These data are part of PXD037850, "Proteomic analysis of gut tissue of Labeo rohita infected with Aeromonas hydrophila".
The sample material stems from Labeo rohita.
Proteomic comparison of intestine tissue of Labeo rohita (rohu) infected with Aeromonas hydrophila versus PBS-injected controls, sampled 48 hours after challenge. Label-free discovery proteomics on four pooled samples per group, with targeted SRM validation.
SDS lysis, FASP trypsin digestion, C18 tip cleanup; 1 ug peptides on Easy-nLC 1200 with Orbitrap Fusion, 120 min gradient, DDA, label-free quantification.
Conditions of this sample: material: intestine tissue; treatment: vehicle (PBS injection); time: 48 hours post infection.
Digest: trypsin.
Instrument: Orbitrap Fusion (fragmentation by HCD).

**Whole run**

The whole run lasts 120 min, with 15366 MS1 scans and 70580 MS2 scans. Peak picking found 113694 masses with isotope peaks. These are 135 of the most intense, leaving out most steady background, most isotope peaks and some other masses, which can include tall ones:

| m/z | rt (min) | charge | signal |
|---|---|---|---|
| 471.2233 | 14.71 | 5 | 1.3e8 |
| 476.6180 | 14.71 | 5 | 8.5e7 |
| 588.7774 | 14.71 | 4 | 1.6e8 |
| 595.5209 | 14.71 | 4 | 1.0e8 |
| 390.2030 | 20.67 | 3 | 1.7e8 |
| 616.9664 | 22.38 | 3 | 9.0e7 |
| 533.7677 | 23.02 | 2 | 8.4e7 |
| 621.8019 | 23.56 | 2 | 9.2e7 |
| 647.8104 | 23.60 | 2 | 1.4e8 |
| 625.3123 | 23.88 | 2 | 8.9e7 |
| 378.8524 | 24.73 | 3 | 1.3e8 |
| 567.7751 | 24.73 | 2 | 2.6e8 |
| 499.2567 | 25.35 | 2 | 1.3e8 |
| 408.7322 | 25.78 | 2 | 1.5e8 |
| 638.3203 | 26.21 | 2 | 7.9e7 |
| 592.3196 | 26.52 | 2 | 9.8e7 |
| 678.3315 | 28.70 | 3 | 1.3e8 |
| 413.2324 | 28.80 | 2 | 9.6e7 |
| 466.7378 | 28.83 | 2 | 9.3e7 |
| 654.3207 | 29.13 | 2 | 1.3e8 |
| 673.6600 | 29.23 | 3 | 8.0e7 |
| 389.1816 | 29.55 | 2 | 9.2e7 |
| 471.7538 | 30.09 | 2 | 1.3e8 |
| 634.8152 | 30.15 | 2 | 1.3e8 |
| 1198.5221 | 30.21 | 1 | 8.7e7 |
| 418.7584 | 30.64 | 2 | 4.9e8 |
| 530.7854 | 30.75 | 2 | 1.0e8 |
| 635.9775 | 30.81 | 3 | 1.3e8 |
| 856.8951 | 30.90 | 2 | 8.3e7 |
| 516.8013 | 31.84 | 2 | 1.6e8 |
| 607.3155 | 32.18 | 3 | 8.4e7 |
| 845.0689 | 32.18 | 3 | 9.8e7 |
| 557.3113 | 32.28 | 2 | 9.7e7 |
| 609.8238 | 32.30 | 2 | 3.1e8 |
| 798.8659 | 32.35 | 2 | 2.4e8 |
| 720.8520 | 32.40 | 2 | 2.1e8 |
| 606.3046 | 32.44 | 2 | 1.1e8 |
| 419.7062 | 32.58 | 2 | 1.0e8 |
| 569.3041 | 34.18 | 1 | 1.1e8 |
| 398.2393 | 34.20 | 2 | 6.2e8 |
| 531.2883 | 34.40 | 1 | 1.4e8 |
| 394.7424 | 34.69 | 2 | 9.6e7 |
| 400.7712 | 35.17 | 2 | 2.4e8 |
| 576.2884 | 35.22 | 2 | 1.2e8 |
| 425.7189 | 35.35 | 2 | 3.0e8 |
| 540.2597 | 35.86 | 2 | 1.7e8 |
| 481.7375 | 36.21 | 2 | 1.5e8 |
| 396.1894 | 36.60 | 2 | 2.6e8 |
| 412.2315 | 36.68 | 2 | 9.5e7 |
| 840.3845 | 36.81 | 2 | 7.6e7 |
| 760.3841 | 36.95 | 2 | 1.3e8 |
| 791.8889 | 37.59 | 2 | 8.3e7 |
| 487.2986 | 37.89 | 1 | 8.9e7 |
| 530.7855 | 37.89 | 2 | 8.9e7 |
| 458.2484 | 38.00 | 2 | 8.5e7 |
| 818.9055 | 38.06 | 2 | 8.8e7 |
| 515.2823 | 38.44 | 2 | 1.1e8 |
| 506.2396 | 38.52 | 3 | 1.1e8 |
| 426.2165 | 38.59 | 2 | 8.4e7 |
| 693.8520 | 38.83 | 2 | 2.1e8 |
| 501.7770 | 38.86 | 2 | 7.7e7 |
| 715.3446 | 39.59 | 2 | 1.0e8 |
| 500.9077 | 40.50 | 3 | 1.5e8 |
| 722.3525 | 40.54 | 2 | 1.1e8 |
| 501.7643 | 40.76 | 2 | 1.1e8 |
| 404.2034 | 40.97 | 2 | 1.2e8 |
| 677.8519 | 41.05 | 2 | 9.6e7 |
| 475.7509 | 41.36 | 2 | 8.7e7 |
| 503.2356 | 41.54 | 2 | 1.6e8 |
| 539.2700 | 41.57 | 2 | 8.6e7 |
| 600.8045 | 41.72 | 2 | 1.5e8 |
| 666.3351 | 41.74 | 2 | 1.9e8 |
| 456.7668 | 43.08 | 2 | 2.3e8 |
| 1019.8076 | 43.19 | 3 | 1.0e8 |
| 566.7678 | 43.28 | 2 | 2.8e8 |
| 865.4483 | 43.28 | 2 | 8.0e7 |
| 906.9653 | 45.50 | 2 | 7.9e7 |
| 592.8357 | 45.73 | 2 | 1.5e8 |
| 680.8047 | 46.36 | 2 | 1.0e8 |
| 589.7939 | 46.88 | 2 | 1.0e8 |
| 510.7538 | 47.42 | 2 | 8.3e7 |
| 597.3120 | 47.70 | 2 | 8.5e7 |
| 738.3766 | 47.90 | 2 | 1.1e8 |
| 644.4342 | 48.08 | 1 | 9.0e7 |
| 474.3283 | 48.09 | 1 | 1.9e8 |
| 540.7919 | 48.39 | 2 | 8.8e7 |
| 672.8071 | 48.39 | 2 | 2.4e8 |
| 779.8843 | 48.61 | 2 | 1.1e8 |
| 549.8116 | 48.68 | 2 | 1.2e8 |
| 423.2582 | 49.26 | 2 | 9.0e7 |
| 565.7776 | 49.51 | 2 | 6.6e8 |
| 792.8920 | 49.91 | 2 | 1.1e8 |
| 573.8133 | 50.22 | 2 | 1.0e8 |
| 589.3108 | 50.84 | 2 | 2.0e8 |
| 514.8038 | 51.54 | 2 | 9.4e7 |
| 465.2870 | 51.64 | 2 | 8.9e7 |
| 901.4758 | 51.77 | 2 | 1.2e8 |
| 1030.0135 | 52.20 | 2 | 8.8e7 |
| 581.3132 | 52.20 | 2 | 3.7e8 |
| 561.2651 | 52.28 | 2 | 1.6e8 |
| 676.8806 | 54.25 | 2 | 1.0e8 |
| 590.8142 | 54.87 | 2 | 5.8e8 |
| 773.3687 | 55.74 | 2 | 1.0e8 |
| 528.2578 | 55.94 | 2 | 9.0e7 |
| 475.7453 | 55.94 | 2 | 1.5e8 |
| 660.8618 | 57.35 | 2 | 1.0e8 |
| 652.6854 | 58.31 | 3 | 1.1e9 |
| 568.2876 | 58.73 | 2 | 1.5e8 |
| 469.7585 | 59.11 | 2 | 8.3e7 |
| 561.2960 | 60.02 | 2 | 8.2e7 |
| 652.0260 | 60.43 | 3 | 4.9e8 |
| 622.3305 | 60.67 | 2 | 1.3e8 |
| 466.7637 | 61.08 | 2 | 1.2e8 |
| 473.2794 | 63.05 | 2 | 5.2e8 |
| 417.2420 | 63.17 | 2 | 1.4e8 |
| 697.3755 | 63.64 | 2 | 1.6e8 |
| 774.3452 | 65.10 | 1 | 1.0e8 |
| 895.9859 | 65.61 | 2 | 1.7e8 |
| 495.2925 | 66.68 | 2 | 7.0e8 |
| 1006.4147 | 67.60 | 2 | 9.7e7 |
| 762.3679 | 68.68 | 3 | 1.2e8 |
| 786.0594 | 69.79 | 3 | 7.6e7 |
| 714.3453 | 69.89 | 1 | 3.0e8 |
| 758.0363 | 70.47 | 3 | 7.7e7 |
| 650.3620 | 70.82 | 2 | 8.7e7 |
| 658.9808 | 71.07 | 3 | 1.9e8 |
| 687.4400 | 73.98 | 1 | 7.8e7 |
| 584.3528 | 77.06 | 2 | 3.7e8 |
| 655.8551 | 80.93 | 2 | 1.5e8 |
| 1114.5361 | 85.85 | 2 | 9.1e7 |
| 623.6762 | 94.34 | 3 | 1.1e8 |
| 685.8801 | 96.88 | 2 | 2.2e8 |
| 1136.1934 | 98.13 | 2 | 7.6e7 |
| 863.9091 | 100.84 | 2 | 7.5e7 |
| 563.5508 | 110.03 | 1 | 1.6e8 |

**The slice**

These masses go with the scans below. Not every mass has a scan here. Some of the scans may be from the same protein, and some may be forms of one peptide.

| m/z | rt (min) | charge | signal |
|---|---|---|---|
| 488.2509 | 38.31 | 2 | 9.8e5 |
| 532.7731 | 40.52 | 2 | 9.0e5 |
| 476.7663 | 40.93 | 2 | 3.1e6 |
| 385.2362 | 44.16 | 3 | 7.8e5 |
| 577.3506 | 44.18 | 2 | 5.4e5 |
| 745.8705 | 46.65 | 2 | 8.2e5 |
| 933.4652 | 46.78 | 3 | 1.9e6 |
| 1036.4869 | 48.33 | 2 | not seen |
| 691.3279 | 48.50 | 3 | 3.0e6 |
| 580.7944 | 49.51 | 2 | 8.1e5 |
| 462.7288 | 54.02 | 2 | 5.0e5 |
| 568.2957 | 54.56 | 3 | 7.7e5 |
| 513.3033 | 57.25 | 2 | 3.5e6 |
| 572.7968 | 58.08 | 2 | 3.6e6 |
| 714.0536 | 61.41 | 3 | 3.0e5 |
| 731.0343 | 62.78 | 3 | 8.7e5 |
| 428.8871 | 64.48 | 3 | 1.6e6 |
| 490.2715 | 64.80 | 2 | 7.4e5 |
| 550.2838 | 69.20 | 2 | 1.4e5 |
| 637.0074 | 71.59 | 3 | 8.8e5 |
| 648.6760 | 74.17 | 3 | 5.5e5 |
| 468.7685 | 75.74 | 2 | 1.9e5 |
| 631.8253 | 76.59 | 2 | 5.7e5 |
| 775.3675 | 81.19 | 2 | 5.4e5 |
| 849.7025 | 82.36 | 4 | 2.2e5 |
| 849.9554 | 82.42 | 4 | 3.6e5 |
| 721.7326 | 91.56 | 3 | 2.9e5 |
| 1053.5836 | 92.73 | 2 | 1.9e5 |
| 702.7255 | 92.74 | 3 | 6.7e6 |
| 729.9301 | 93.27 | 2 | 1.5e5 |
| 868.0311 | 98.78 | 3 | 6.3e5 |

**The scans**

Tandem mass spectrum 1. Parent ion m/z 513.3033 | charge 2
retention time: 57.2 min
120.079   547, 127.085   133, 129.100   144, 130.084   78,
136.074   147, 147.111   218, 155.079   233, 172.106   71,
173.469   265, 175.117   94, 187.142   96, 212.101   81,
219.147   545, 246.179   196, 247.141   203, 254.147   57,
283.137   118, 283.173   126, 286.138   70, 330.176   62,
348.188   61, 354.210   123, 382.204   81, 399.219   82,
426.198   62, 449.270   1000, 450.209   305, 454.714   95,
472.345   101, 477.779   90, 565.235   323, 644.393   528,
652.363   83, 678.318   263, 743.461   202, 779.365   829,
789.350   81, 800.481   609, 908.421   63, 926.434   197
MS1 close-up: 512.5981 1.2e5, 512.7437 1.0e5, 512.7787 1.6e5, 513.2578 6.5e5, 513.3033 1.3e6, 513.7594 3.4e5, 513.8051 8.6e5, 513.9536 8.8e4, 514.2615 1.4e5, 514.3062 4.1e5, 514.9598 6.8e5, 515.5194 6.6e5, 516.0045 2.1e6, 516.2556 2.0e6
Potential peptides: {"AGPGVGDLIVK": "99%"}
Interpreted peaks: y1-H2O = 129.100 | y1-NH3 = 130.084 | y1 = 147.111 | int(GPG) = 212.101 | y2 = 246.179 | int(PGV) = 254.147 | b4 = 283.137 | int(GDL) = 286.138 | a5 = 354.210 | b5 = 382.204 | int(GDLI) = 399.219 | y9²⁺ = 449.270 | y4 = 472.345 | y10²⁺ = 477.779 | y6 = 644.393 | y7 = 743.461 | y8 = 800.481
Likely co-fragmented peptide: VFTLDSGMR, 2+, precursor 513.26. Ions: y1 = 175.117 | b2 = 247.141 | b3 = 348.188 | y4 = 450.209 | y5 = 565.235 | y6 = 678.318 | y7 = 779.365 | y8 = 926.434

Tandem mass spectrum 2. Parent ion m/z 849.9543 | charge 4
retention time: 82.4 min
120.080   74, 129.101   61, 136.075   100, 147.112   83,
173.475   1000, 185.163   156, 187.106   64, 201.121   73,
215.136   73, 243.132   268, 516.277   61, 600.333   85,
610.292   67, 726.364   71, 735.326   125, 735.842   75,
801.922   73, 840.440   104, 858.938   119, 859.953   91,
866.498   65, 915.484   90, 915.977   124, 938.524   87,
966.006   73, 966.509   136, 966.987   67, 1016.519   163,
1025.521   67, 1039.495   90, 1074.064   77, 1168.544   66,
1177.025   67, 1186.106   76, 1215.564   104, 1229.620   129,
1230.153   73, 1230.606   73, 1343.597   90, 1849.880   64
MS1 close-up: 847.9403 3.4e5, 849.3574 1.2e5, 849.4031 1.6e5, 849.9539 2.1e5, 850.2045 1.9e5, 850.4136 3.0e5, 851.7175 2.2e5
Potential peptides: {"IVEEPTAVVSPEITTIDLNSFQFHKPVASAR at M+1": "60%"}
Interpreted peaks: immonium F = 120.080 | a2 = 185.163 | y6 = 600.333 | y15²⁺ = 858.938 | y16²⁺ = 915.484 | b9 = 938.524 | y17²⁺ = 966.006 | y17²⁺ M+1 = 966.509 | y18²⁺ = 1016.519 | y21²⁺ = 1186.106 | y22²⁺ = 1229.620

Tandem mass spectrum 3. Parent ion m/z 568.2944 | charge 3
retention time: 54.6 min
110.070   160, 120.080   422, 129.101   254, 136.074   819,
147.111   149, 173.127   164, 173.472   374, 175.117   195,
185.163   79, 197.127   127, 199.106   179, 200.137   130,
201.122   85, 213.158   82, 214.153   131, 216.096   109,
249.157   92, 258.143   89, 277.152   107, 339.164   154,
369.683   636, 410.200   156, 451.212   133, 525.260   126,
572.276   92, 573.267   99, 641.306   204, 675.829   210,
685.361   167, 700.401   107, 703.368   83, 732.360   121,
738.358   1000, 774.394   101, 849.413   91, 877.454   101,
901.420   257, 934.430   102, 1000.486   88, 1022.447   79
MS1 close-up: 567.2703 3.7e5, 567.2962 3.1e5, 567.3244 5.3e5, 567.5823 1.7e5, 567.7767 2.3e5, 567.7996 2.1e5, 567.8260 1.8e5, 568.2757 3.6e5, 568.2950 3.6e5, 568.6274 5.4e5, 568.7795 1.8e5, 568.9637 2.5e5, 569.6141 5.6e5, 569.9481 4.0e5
Potential peptides: {"QLGGAYLVYPGASHNR": "90%"}
Interpreted peaks: immonium H = 110.070 | immonium Y = 136.074 | y1 = 175.117 | int(LV-CO) = 185.163 | int(LV) = 213.158 | a2 = 214.153 | int(GAS) = 216.096 | int(YL-CO) = 249.157 | int(YL) = 277.152 | b4-NH3 = 339.164 | y7²⁺ = 369.683 | b5-NH3 = 410.200 | y8²⁺ = 451.212 | b6-H2O = 572.276 | b6-NH3 = 573.267 | y6 = 641.306 | b7-H2O = 685.361 | b7 = 703.368 | y7 = 738.358 | y8 = 901.420 | y9 = 1000.486

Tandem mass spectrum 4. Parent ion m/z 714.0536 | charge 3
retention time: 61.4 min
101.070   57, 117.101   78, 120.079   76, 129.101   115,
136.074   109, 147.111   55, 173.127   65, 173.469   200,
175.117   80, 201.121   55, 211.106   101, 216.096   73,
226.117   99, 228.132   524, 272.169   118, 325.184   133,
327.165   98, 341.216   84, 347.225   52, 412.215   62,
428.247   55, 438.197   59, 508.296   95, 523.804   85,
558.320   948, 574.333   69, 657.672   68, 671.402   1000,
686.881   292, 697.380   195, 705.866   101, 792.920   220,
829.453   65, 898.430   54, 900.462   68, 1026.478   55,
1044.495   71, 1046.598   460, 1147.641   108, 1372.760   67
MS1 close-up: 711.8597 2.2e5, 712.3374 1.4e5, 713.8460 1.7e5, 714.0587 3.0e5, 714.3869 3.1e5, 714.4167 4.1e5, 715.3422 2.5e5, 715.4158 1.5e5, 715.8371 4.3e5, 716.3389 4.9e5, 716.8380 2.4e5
Potential peptides: {"VQISQPDPQTPSGALIHVPR": "99%"}
Interpreted peaks: immonium Q = 101.070 | y1 = 175.117 | b2-NH3 = 211.106 | int(SGA) = 216.096 | b2 = 228.132 | y2 = 272.169 | int(PQT) = 327.165 | b3 = 341.216 | b4 = 428.247 | int(QPDP) = 438.197 | y4 = 508.296 | y10²⁺ = 523.804 | y11²⁺ = 574.333 | y13²⁺ = 686.881 | y15²⁺ = 792.920 | y17²⁺ = 900.462 | y10 = 1046.598 | y11 = 1147.641 | y13 = 1372.760

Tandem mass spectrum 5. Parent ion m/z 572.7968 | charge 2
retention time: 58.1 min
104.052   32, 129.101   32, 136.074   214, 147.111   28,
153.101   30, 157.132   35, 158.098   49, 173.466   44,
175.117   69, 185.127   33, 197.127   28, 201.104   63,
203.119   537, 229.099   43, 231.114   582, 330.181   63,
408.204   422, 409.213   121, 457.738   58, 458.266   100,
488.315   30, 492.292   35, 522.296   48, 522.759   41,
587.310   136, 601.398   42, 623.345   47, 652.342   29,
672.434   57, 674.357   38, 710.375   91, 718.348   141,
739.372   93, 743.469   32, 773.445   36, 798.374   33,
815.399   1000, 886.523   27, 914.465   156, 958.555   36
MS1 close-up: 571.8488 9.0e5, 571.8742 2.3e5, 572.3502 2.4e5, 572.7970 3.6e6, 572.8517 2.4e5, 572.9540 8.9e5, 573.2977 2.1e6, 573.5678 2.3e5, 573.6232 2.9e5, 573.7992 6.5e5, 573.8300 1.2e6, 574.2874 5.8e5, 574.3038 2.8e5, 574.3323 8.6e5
Potential peptides: {"MVVPMESPVR": "99%"}
Interpreted peaks: immonium M = 104.052 | y1 = 175.117 | int(VP) = 197.127 | int(PM-CO) = 201.104 | a2 = 203.119 | int(PM) = 229.099 | b2 = 231.114 | b3 = 330.181 | y7²⁺ = 408.204 | y8²⁺ = 457.738 | y4 = 458.266 | y5 = 587.310 | y6 = 718.348 | y7-NH3 = 798.374 | y7 = 815.399 | y8 = 914.465

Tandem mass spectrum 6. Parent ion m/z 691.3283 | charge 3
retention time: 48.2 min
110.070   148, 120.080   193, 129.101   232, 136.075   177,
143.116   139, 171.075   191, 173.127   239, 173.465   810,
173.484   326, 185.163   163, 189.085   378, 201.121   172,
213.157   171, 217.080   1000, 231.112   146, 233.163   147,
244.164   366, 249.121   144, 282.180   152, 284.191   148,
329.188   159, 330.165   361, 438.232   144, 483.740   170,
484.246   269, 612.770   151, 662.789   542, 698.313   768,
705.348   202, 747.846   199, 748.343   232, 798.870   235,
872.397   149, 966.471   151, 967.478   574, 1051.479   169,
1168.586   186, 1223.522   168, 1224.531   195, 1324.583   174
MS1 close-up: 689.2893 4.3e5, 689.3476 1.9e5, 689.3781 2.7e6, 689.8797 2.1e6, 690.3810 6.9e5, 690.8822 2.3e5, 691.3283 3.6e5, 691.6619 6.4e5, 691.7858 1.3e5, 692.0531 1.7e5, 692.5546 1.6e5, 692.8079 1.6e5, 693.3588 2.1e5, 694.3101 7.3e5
Potential peptides: {"SELFTVATGDGGDAHQNQPK": "90%"}
Interpreted peaks: immonium H = 110.070 | immonium F = 120.080 | y1-H2O = 129.101 | int(TV-CO) = 173.127 | a2 = 189.085 | int(TV) = 201.121 | b2 = 217.080 | int(FT-H2O) = 231.112 | y2 = 244.164 | int(FT) = 249.121 | b3 = 330.165 | y13²⁺ = 662.789 | y14²⁺ = 698.313 | y15²⁺ = 747.846 | y15²⁺ M+1 = 748.343 | y10 = 1051.479 | y12 = 1223.522 | y12 M+1 = 1224.531 | y13 = 1324.583

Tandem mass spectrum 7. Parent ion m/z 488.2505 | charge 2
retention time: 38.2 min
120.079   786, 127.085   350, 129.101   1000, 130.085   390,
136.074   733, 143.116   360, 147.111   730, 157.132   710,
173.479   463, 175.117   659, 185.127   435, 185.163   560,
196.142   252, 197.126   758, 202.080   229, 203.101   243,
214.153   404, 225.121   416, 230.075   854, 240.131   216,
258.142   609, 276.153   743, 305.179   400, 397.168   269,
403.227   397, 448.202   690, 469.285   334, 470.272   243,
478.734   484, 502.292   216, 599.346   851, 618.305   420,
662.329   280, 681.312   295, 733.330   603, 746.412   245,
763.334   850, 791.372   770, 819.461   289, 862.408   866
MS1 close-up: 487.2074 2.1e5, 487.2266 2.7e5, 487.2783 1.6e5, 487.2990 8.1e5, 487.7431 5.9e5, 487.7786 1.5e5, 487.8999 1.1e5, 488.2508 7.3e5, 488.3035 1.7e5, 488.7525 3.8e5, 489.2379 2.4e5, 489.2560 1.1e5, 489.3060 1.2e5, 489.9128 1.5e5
Potential peptides: {"LAEDELTGK": "80%"}
Interpreted peaks: y1-H2O = 129.101 | y1-NH3 = 130.085 | y1 = 147.111 | a2 = 157.132 | b2 = 185.127 | y3 = 305.179 | y6 = 662.329 | y7 = 791.372 | y8 = 862.408

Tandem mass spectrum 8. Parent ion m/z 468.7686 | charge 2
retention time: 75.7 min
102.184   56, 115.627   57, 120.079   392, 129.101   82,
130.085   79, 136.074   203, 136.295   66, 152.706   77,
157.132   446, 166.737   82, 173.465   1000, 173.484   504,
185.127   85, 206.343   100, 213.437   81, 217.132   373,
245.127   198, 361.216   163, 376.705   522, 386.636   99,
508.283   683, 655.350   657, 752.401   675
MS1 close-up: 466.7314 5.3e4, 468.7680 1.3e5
Potential peptides: {"ALPFFSVR": "99%"}
Interpreted peaks: immonium F = 120.079 | a2 = 157.132 | b2 = 185.127 | int(PF-CO) = 217.132 | int(PF) = 245.127 | y3 = 361.216 | y6²⁺ = 376.705 | y4 = 508.283 | y5 = 655.350 | y6 = 752.401

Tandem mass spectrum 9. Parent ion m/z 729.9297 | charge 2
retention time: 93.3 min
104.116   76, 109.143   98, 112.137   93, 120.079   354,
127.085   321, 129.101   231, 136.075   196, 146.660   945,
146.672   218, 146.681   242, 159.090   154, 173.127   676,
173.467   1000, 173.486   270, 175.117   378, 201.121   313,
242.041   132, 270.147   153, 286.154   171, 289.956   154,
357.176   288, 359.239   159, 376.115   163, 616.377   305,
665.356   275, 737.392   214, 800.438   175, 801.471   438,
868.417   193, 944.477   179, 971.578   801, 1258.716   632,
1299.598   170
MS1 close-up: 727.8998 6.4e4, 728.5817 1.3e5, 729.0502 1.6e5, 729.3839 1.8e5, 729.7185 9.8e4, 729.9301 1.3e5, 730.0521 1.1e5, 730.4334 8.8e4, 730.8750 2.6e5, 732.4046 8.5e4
Potential peptides: {"TVSSLGLTVIEALR": "90%"}
Interpreted peaks: a2 = 173.127 | y1 = 175.117 | b2 = 201.121 | b3-H2O = 270.147 | b4-H2O = 357.176 | y3 = 359.239 | y7 = 801.471 | b10 = 971.578 | y12 = 1258.716

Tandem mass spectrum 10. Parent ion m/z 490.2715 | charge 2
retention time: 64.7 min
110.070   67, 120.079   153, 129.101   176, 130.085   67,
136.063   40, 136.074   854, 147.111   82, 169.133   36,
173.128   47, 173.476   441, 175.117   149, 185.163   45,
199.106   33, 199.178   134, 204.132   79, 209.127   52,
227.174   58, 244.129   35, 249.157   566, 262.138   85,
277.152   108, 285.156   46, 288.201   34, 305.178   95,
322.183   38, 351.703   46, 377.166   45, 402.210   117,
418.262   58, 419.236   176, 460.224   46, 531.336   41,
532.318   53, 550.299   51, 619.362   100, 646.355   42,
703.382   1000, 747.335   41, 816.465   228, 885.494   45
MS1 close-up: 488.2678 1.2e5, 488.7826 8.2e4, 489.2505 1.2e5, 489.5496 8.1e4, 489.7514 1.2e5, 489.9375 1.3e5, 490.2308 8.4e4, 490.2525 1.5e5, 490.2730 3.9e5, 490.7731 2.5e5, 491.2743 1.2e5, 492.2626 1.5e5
Potential peptides: {"YLGNLPFR": "99%"}
Interpreted peaks: immonium F = 120.079 | immonium Y = 136.074 | y1 = 175.117 | a2 = 249.157 | b2 = 277.152 | y2 = 322.183 | y3-NH3 = 402.210 | y3 = 419.236 | y4 = 532.318 | y5 = 646.355 | y6 = 703.382 | y7 = 816.465

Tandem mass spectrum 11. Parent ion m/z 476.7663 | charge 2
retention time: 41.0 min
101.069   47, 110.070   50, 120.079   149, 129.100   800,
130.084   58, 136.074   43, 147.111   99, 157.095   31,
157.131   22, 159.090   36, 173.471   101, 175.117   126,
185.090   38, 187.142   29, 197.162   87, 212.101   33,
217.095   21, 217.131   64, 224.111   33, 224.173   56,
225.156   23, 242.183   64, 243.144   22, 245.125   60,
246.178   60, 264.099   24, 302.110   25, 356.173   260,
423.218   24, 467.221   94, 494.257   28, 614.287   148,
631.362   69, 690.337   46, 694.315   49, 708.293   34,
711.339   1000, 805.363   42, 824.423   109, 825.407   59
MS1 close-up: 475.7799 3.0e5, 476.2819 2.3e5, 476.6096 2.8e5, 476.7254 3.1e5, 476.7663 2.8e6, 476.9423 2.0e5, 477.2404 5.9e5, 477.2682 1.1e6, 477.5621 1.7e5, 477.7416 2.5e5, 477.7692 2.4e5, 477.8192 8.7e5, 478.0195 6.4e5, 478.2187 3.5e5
Potential peptides: {"KLPFYER": "98%"}
Interpreted peaks: immonium F = 120.079 | immonium Y = 136.074 | y1 = 175.117 | int(PF-CO) = 217.131 | b2-H2O = 224.173 | b2-NH3 = 225.156 | b2 = 242.183 | int(PF) = 245.125 | y5²⁺ = 356.173 | y3 = 467.221 | y4 = 614.287 | y5-NH3 = 694.315 | y5 = 711.339 | y6 = 824.423

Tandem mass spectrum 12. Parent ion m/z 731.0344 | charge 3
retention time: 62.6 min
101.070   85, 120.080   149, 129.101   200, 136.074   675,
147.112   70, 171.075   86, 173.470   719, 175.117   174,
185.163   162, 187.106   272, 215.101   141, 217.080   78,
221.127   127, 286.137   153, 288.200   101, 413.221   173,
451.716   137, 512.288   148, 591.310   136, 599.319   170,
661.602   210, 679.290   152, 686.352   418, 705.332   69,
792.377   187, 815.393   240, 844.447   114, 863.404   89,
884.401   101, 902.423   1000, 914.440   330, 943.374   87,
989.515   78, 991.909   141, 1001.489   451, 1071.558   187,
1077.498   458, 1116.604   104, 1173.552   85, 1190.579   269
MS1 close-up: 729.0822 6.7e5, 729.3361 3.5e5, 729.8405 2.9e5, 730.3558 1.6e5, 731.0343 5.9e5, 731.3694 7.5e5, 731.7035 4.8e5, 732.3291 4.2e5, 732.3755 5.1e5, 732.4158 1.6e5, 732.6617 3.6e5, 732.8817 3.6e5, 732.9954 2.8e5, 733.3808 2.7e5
Potential peptides: {"DVALKEEEYIVSESSVTHR": "99%"}
Interpreted peaks: immonium Y = 136.074 | y1 = 175.117 | a2 = 187.106 | b2 = 215.101 | int(SE) = 217.080 | b3 = 286.137 | y3 = 413.221 | y8²⁺ = 451.716 | y4 = 512.288 | y5 = 599.319 | y6 = 686.352 | y7 = 815.393 | y8 = 902.423 | b8 = 914.440 | y9 = 1001.489 | b9 = 1077.498 | b10-NH3 = 1173.552 | b10 = 1190.579

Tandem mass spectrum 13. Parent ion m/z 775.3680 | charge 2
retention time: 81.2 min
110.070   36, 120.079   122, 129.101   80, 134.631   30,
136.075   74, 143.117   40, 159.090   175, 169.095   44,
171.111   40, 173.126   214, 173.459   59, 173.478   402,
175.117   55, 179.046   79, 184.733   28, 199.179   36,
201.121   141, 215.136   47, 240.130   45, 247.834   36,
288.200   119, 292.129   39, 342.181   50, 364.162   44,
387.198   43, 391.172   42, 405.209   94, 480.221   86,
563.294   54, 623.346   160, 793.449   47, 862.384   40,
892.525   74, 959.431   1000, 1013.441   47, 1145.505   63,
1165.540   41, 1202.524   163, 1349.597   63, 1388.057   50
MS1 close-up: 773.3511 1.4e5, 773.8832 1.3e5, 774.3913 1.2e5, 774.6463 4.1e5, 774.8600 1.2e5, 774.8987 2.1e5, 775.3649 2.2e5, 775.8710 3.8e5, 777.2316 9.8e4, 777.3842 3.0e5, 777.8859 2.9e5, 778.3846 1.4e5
Potential peptides: {"SIFGWPNESEDLR": "99%"}
Interpreted peaks: immonium F = 120.079 | immonium W = 159.090 | a2 = 173.126 | y1 = 175.117 | b2 = 201.121 | y2 = 288.200 | b4-H2O = 387.198 | int(FGW) = 391.172 | b4 = 405.209 | y8²⁺ = 480.221 | y7 = 862.384 | y8 = 959.431 | y9 = 1145.505 | y10 = 1202.524 | y11 = 1349.597

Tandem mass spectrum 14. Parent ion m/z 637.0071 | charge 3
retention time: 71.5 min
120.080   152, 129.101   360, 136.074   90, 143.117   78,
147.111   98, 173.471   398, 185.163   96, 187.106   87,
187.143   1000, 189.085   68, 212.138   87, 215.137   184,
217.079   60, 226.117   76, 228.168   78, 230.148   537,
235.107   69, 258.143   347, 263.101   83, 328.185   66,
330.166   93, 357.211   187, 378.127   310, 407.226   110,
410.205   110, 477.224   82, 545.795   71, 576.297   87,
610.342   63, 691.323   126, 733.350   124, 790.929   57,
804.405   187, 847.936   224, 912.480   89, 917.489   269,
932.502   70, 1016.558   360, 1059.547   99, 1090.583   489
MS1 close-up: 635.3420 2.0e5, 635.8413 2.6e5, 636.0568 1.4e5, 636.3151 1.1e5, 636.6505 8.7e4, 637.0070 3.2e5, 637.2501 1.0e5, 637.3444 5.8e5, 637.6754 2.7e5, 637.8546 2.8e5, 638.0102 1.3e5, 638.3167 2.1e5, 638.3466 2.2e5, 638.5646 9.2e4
Potential peptides: {"TLDFDVKPGGVVQTFSAK": "90%"}
Interpreted peaks: immonium F = 120.080 | y1-H2O = 129.101 | y1 = 147.111 | a2 = 187.143 | b2 = 215.137 | b3 = 330.166 | int(DFD) = 378.127 | y11²⁺ = 545.795 | b6 = 691.323 | y16²⁺ = 847.936 | y11 = 1090.583

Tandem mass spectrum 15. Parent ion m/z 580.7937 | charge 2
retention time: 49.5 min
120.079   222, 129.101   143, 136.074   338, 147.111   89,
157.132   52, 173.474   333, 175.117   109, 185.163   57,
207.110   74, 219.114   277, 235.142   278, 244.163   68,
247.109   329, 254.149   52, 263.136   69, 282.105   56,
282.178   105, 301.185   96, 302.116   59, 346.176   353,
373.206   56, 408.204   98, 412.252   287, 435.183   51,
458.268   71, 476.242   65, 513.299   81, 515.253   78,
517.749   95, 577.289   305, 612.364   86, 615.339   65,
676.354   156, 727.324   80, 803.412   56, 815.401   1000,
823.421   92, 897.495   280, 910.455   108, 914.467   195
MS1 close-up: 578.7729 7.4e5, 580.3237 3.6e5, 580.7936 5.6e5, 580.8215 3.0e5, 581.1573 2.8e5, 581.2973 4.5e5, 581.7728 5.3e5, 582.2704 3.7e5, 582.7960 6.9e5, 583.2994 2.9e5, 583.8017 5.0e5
Against scan 5, the neutral mass is about 15.99 Da heavier. Recurring here: scan 5's y1, y4, y7, y7²⁺ and y8. Moved by the same mass: that scan's b2 to 247.109, b3 to 346.176.
Potential peptides: {"M(ox)VVPMESPVR": "90%"}
Interpreted peaks: y1 = 175.117 | a2 = 219.114 | b2 = 247.109 | b3-CH4SO = 282.178 | b3 = 346.176 | y7²⁺ = 408.204 | y4 = 458.268 | y7 = 815.401 | y8 = 914.467

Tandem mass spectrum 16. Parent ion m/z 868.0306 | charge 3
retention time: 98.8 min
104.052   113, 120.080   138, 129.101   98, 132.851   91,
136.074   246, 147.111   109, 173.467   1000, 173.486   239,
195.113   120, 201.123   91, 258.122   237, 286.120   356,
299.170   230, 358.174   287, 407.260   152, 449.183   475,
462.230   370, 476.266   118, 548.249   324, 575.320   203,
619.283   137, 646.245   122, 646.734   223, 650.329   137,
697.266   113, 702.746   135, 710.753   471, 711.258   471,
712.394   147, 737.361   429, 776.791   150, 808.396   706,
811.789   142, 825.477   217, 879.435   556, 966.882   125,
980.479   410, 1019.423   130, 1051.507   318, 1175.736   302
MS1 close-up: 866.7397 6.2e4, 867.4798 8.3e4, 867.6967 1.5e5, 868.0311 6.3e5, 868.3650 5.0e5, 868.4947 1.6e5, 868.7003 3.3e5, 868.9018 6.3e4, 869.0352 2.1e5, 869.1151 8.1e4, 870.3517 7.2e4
Potential peptides: unassigned

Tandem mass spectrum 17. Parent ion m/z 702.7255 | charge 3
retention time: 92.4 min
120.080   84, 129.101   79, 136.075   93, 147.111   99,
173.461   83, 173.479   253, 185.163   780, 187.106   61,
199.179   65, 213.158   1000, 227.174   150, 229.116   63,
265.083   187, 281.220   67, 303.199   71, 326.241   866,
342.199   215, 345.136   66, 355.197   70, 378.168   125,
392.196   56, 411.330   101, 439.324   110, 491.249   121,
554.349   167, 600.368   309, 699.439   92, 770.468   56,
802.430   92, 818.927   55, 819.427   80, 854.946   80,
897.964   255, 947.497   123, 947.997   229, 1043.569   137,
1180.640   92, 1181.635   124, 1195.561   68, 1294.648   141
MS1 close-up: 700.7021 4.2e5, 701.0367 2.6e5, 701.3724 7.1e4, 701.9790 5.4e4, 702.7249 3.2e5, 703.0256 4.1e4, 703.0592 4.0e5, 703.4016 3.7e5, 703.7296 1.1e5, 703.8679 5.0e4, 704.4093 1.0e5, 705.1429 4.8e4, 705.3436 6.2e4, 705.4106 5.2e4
Potential peptides: {"VLVSAEDVLHSWAVPSLGVK": "99%"}
Interpreted peaks: y1-H2O = 129.101 | y1 = 147.111 | a2 = 185.163 | int(VS) = 187.106 | b2 = 213.158 | y3 = 303.199 | int(AVPS) = 355.197 | y6 = 600.368 | y7 = 699.439 | y8 = 770.468 | b15²⁺ = 802.430 | y15²⁺ = 818.927 | y15²⁺ M+1 = 819.427 | y17²⁺ = 897.964 | y18²⁺ = 947.497 | y18²⁺ M+1 = 947.997 | y10 = 1043.569 | y11 = 1180.640 | y11 M+1 = 1181.635

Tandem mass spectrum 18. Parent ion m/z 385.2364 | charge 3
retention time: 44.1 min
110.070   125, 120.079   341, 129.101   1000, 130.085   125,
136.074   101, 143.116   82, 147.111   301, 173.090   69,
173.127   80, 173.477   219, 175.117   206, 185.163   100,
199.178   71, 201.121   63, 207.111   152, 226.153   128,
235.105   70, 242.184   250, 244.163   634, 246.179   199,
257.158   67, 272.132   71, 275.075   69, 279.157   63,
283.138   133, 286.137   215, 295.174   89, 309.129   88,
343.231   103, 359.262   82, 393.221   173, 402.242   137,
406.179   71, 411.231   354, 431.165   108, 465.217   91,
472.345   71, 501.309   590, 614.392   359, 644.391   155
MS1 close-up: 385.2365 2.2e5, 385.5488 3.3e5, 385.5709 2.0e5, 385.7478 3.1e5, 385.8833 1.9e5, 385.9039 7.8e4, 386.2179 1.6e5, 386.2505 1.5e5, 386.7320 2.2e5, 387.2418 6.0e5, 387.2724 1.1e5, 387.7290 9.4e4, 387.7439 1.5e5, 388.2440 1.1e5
Against scan 1, this peptide measures about 128.10 Da heavier. Shared peaks include scan 1's y1, y2, y4 and y6. Shifted by that mass: scan 1's b4 to 411.231 (b5 here).
Potential peptides: {"KAGPGVGDLIVK": "98%"}
Interpreted peaks: b3-H2O²⁺ = 120.079 | y1-H2O = 129.101 | y1-NH3 = 130.085 | y1 = 147.111 | y2 = 246.179 | b3 = 257.158 | int(AGPG) = 283.138 | int(GDL) = 286.137 | y3 = 359.262 | b5-H2O = 393.221 | b5 = 411.231 | y4 = 472.345 | y6 = 644.391

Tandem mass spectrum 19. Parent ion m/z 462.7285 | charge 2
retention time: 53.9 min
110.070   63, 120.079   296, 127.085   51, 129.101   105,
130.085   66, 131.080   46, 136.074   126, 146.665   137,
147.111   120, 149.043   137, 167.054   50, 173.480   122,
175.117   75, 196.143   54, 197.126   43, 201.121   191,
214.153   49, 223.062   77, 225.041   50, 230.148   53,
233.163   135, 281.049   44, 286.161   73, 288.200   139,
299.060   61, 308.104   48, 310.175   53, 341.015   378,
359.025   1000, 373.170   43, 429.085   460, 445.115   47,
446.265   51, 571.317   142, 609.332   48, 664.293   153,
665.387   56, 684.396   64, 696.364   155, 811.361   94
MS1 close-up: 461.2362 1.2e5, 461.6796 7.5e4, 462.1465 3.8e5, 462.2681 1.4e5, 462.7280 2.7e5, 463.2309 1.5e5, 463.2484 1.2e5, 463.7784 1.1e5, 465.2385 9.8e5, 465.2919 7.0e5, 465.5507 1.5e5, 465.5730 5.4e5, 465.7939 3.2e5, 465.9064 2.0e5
Potential peptides: {"LFC(cam)LEDK": "70%"}
Interpreted peaks: immonium F = 120.079 | y1-H2O = 129.101 | y1-NH3 = 130.085 | y1 = 147.111 | a2 = 233.163 | y3-H2O = 373.170 | y5 = 664.293 | y6 = 811.361

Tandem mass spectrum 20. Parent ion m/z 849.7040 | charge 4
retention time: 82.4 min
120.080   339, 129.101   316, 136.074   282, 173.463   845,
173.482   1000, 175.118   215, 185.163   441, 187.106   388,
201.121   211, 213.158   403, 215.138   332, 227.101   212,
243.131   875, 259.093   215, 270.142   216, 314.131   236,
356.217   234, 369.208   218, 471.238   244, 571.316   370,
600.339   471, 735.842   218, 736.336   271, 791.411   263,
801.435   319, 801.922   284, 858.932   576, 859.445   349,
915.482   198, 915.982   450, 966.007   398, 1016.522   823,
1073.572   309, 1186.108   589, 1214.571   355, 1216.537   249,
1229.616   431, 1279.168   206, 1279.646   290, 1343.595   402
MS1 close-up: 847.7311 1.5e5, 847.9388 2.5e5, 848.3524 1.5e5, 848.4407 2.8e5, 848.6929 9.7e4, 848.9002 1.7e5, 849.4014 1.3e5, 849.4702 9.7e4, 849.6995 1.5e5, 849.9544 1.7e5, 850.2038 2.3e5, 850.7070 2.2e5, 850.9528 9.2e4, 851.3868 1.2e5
Potential peptides: {"IVEEPTAVVSPEITTIDLNSFQFHKPVASAR": "90%"}
Interpreted peaks: immonium F = 120.080 | y1 = 175.118 | a2 = 185.163 | b2 = 213.158 | int(PTA) = 270.142 | int(SPE) = 314.131 | y7-NH3²⁺ = 356.217 | int(PTAV) = 369.208 | b4 = 471.238 | y6 = 600.339 | y14²⁺ = 801.435 | y15²⁺ = 858.932 | y16²⁺ = 915.482 | y17²⁺ = 966.007 | y18²⁺ = 1016.522 | y21²⁺ = 1186.108 | y22²⁺ = 1229.616 | y23²⁺ = 1279.168

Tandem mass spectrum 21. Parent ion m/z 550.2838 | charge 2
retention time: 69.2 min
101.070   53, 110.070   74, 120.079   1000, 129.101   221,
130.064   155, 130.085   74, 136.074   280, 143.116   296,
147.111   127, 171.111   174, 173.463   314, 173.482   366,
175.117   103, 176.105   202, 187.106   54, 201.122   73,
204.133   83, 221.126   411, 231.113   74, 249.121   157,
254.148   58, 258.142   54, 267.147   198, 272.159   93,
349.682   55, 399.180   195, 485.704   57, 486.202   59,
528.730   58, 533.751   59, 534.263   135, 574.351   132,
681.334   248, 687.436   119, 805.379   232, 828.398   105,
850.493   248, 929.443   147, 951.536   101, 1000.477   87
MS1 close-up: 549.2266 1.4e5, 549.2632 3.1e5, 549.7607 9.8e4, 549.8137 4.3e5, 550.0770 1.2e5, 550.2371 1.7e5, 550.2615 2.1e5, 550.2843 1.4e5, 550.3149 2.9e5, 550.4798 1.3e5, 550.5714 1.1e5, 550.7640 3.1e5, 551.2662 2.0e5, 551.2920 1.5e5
Potential peptides: {"VATFFGC(cam)IGK": "99%"}
Interpreted peaks: immonium F = 120.079 | y1-H2O = 129.101 | y1-NH3 = 130.085 | a2 = 143.116 | y1 = 147.111 | b2 = 171.111 | y2-NH3 = 187.106 | y2 = 204.133 | b3-H2O = 254.148 | b3 = 272.159 | y5 = 534.263 | y6 = 681.334 | y7 = 828.398 | y8 = 929.443 | y9 = 1000.477
Likely co-fragmented peptide: FTYLSQVLK, 2+, precursor 549.81. Ions: b2 = 249.121 | y5 = 574.351 | y6 = 687.436 | y7 = 850.493 | y8 = 951.536

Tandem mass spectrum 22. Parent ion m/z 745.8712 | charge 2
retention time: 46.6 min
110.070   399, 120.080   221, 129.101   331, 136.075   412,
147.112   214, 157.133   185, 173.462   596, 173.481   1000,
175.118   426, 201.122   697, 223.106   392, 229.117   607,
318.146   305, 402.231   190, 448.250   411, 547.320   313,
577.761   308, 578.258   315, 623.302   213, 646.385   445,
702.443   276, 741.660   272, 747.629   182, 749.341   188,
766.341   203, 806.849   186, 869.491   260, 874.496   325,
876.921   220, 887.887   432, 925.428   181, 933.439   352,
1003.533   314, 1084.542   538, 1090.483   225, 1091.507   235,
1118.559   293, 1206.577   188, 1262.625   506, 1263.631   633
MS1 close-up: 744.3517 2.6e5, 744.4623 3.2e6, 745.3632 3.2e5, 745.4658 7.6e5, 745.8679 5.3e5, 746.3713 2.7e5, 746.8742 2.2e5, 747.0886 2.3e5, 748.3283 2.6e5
Potential peptides: {"VEGSDEEVVVATTR": "99%"}
Interpreted peaks: y1 = 175.118 | a2 = 201.122 | b2 = 229.117 | y4 = 448.250 | y5 = 547.320 | y12-NH3²⁺ = 623.302 | y6 = 646.385 | y8 = 874.496 | y9 = 1003.533 | y10 = 1118.559 | y12 = 1262.625 | y12 M+1 = 1263.631

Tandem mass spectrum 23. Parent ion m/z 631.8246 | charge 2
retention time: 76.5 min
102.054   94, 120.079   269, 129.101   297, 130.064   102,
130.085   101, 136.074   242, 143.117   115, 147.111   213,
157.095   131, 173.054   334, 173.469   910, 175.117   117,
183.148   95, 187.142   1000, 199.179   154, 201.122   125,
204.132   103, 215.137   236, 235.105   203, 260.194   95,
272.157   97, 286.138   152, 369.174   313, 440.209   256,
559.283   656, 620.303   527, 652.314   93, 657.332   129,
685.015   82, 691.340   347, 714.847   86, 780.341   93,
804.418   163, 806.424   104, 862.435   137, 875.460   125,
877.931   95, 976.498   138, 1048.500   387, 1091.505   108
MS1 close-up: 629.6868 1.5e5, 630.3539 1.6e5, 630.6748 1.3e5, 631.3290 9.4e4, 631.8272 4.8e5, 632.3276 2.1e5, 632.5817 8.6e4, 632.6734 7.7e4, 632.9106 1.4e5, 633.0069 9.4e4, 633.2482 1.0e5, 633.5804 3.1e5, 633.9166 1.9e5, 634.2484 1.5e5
Potential peptides: {"TLGEGFVPWEK": "99%"}
Interpreted peaks: immonium E = 102.054 | immonium F = 120.079 | y1-H2O = 129.101 | y1-NH3 = 130.085 | y1 = 147.111 | a2 = 187.142 | b2 = 215.137 | b3 = 272.157 | b5-H2O = 440.209 | y4 = 559.283 | y7 = 862.435 | y9 = 1048.500

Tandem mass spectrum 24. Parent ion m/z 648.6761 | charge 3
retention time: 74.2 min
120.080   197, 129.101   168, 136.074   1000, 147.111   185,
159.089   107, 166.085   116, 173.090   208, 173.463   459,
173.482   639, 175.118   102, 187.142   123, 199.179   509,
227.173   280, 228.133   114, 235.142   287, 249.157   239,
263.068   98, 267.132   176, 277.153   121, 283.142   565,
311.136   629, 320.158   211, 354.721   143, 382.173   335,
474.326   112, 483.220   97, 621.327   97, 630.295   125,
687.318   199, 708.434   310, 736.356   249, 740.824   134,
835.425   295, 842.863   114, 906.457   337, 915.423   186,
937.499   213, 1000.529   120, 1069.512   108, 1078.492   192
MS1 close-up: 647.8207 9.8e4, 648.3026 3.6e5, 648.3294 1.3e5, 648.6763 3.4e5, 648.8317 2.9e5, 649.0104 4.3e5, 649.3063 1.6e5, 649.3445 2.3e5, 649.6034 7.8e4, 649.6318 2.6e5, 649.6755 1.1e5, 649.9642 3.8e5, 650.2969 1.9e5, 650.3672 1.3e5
Potential peptides: {"ILYLM(ox)DEINDPHLTIK": "90%"}
Interpreted peaks: y1-H2O = 129.101 | immonium Y = 136.074 | y1 = 147.111 | a2 = 199.179 | b2 = 227.173 | y6²⁺ = 354.721 | y4 = 474.326 | y6 = 708.434 | y8 = 937.499

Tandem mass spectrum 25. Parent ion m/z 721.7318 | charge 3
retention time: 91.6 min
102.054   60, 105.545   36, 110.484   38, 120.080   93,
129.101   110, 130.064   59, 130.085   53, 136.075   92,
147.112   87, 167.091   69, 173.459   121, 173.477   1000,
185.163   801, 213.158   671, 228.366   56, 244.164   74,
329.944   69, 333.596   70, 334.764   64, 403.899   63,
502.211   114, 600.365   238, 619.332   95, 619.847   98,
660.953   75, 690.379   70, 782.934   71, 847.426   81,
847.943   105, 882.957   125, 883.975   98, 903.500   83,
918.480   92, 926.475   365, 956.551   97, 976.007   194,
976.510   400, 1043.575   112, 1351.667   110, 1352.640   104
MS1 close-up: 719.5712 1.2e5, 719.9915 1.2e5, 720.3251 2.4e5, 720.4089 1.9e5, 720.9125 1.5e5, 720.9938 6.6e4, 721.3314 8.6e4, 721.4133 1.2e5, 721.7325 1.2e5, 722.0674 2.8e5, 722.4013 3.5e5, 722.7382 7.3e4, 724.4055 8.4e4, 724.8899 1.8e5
Potential peptides: {"VLVSAEDVLH(cam)SWAVPSLGVK": "40%"}
Interpreted peaks: immonium E = 102.054 | y1-H2O = 129.101 | y1-NH3 = 130.085 | y1 = 147.112 | a2 = 185.163 | b2 = 213.158 | y6 = 600.365 | y11²⁺ = 619.332 | y16²⁺ = 882.957 | y17²⁺ = 926.475 | y9 = 956.551 | y18²⁺ = 976.007 | y18²⁺ M+1 = 976.510 | y10 = 1043.575

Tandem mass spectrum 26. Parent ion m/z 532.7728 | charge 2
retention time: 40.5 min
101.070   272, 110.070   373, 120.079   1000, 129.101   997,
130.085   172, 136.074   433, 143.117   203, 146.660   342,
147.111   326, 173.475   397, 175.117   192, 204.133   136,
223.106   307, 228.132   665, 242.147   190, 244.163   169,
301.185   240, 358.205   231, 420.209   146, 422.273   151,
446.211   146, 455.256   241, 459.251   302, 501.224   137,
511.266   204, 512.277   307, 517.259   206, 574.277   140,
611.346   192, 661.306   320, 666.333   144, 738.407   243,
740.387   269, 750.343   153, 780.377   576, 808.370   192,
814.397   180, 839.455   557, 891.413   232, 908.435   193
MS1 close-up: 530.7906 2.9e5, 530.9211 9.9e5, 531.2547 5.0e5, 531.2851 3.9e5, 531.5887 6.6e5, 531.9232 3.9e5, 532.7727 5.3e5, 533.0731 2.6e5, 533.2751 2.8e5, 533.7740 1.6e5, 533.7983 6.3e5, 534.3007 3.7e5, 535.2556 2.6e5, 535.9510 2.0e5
Potential peptides: no reliable match

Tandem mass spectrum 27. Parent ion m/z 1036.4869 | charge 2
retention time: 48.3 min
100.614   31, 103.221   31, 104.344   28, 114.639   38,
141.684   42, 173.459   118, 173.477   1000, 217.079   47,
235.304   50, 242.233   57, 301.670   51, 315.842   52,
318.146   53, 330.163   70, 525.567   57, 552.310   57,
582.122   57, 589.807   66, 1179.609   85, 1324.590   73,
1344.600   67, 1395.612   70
Same neutral mass as scan 6, at another charge and at about the same time. Shared peaks include scan 6's b2, b3 and y13.
Potential peptides: {"SELFTVATGDGGDAHQNQPK": "60%"}
Interpreted peaks: b2 = 217.079 | b3 = 330.163 | y13 = 1324.590 | y14 = 1395.612

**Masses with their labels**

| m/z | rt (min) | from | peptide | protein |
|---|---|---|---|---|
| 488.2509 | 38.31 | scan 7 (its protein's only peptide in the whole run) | LAEDELTGK (uncertain) | Sex hormone-binding globulin (A0ABQ8M6E9), if the peptide is right (rests on one peptide) |
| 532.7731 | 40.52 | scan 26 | unknown | - |
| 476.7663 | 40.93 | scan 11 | KLPFYER | Aquaporin-8-like protein (A0A498L8T1) |
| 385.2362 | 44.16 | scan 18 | KAGPGVGDLIVK | Histone H1-like protein (A0A498LDF4) |
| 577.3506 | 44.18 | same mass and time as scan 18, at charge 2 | KAGPGVGDLIVK | Histone H1-like protein (A0A498LDF4) |
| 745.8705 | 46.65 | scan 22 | VEGSDEEVVVATTR | Valine--tRNA ligase (A0ABQ8LXF1) |
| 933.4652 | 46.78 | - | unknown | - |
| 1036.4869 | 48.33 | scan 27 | SELFTVATGDGGDAHQNQPK (uncertain) | Aquaporin-8-like protein (A0A498L8T1), if the peptide is right |
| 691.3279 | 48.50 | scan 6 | SELFTVATGDGGDAHQNQPK | Aquaporin-8-like protein (A0A498L8T1) |
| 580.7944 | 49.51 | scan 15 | M(ox)VVPMESPVR | COX2 |
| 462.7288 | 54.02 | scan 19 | LFC(cam)LEDK (uncertain) | E3 ubiquitin-protein ligase TRIM35 (A0ABQ8MVM5), if the peptide is right |
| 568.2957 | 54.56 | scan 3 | QLGGAYLVYPGASHNR | Deoxynucleoside triphosphate triphosphohydrolase SAMHD1-like protein (A0A498NI29) |
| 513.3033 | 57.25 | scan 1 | AGPGVGDLIVK | Histone H1-like protein (A0A498LDF4) |
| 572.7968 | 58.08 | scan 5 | MVVPMESPVR | COX2 |
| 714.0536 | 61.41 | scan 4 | VQISQPDPQTPSGALIHVPR | E3 ubiquitin-protein ligase TRIM35 (A0ABQ8MVM5) |
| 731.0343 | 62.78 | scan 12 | DVALKEEEYIVSESSVTHR | Myeloid-derived growth factor (A0ABQ8LJH5) |
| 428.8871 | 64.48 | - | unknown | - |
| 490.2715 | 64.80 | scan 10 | YLGNLPFR | E3 ubiquitin-protein ligase TRIM35 (A0ABQ8MVM5) |
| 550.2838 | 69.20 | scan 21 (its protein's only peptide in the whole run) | VATFFGC(cam)IGK | Adenosine kinase (A0A498N453) (rests on one peptide) |
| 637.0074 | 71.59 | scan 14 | TLDFDVKPGGVVQTFSAK | Myeloid-derived growth factor (A0ABQ8LJH5) |
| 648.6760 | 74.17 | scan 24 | ILYLM(ox)DEINDPHLTIK | COX2 |
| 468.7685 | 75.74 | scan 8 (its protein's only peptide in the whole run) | ALPFFSVR | Trafficking protein particle complex subunit (A0ABQ8KZQ0) (rests on one peptide) |
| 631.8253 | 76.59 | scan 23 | TLGEGFVPWEK | Valine--tRNA ligase (A0ABQ8LXF1) |
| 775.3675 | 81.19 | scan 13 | SIFGWPNESEDLR | Valine--tRNA ligase (A0ABQ8LXF1) |
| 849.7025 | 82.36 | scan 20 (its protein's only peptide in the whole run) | IVEEPTAVVSPEITTIDLNSFQFHKPVASAR | Polypeptide N-acetylgalactosaminyltransferase (A0ABQ8LGN3) (rests on one peptide) |
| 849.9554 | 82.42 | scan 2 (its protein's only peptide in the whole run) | IVEEPTAVVSPEITTIDLNSFQFHKPVASAR at M+1 (uncertain) | Polypeptide N-acetylgalactosaminyltransferase (A0ABQ8LGN3), if the peptide is right (rests on one peptide) |
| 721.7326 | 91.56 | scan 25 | VLVSAEDVLH(cam)SWAVPSLGVK (only a guess) | COX2, if the peptide is right |
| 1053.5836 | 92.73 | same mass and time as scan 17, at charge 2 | VLVSAEDVLHSWAVPSLGVK | COX2 |
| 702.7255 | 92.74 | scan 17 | VLVSAEDVLHSWAVPSLGVK | COX2 |
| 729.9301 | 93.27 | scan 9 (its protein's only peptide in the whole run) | TVSSLGLTVIEALR | Peroxiredoxin-like 2A (A0ABQ8M5N1) (rests on one peptide) |
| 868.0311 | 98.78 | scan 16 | unknown | - |

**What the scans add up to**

- Scans 1 and 18: 2 peptides of Histone H1-like protein (ROHU_033709, A0A498LDF4). These scans cover residues 27-38 of its 206 residues.
- Scans 4 and 10: 2 peptides of E3 ubiquitin-protein ligase TRIM35 (H4Q32_027743, A0ABQ8MVM5). These scans cover residues 255-282 of its 971 residues. Scan 19 may belong here too.
- Scans 5, 15, 17 and 24: 3 peptides of Cytochrome c oxidase subunit 2 (COX2, H9C4W7). These scans cover residues 83-98 and 142-171 of its 230 residues. Scan 25 may belong here too.
- Scans 6 and 11: 2 peptides of Aquaporin-8-like protein (ROHU_033892, A0A498L8T1). These scans cover residues 8-34 of its 419 residues. Scan 27 may belong here too.
- Scans 12 and 14: 2 peptides of Myeloid-derived growth factor (H4Q32_000809, A0ABQ8LJH5). These scans cover residues 32-49 and 125-143 of its 165 residues.
- Scans 13, 22 and 23: 3 peptides of Valine--tRNA ligase (H4Q32_017701, A0ABQ8LXF1). These scans cover residues 519-532, 775-787 and 939-949 of its 1245 residues.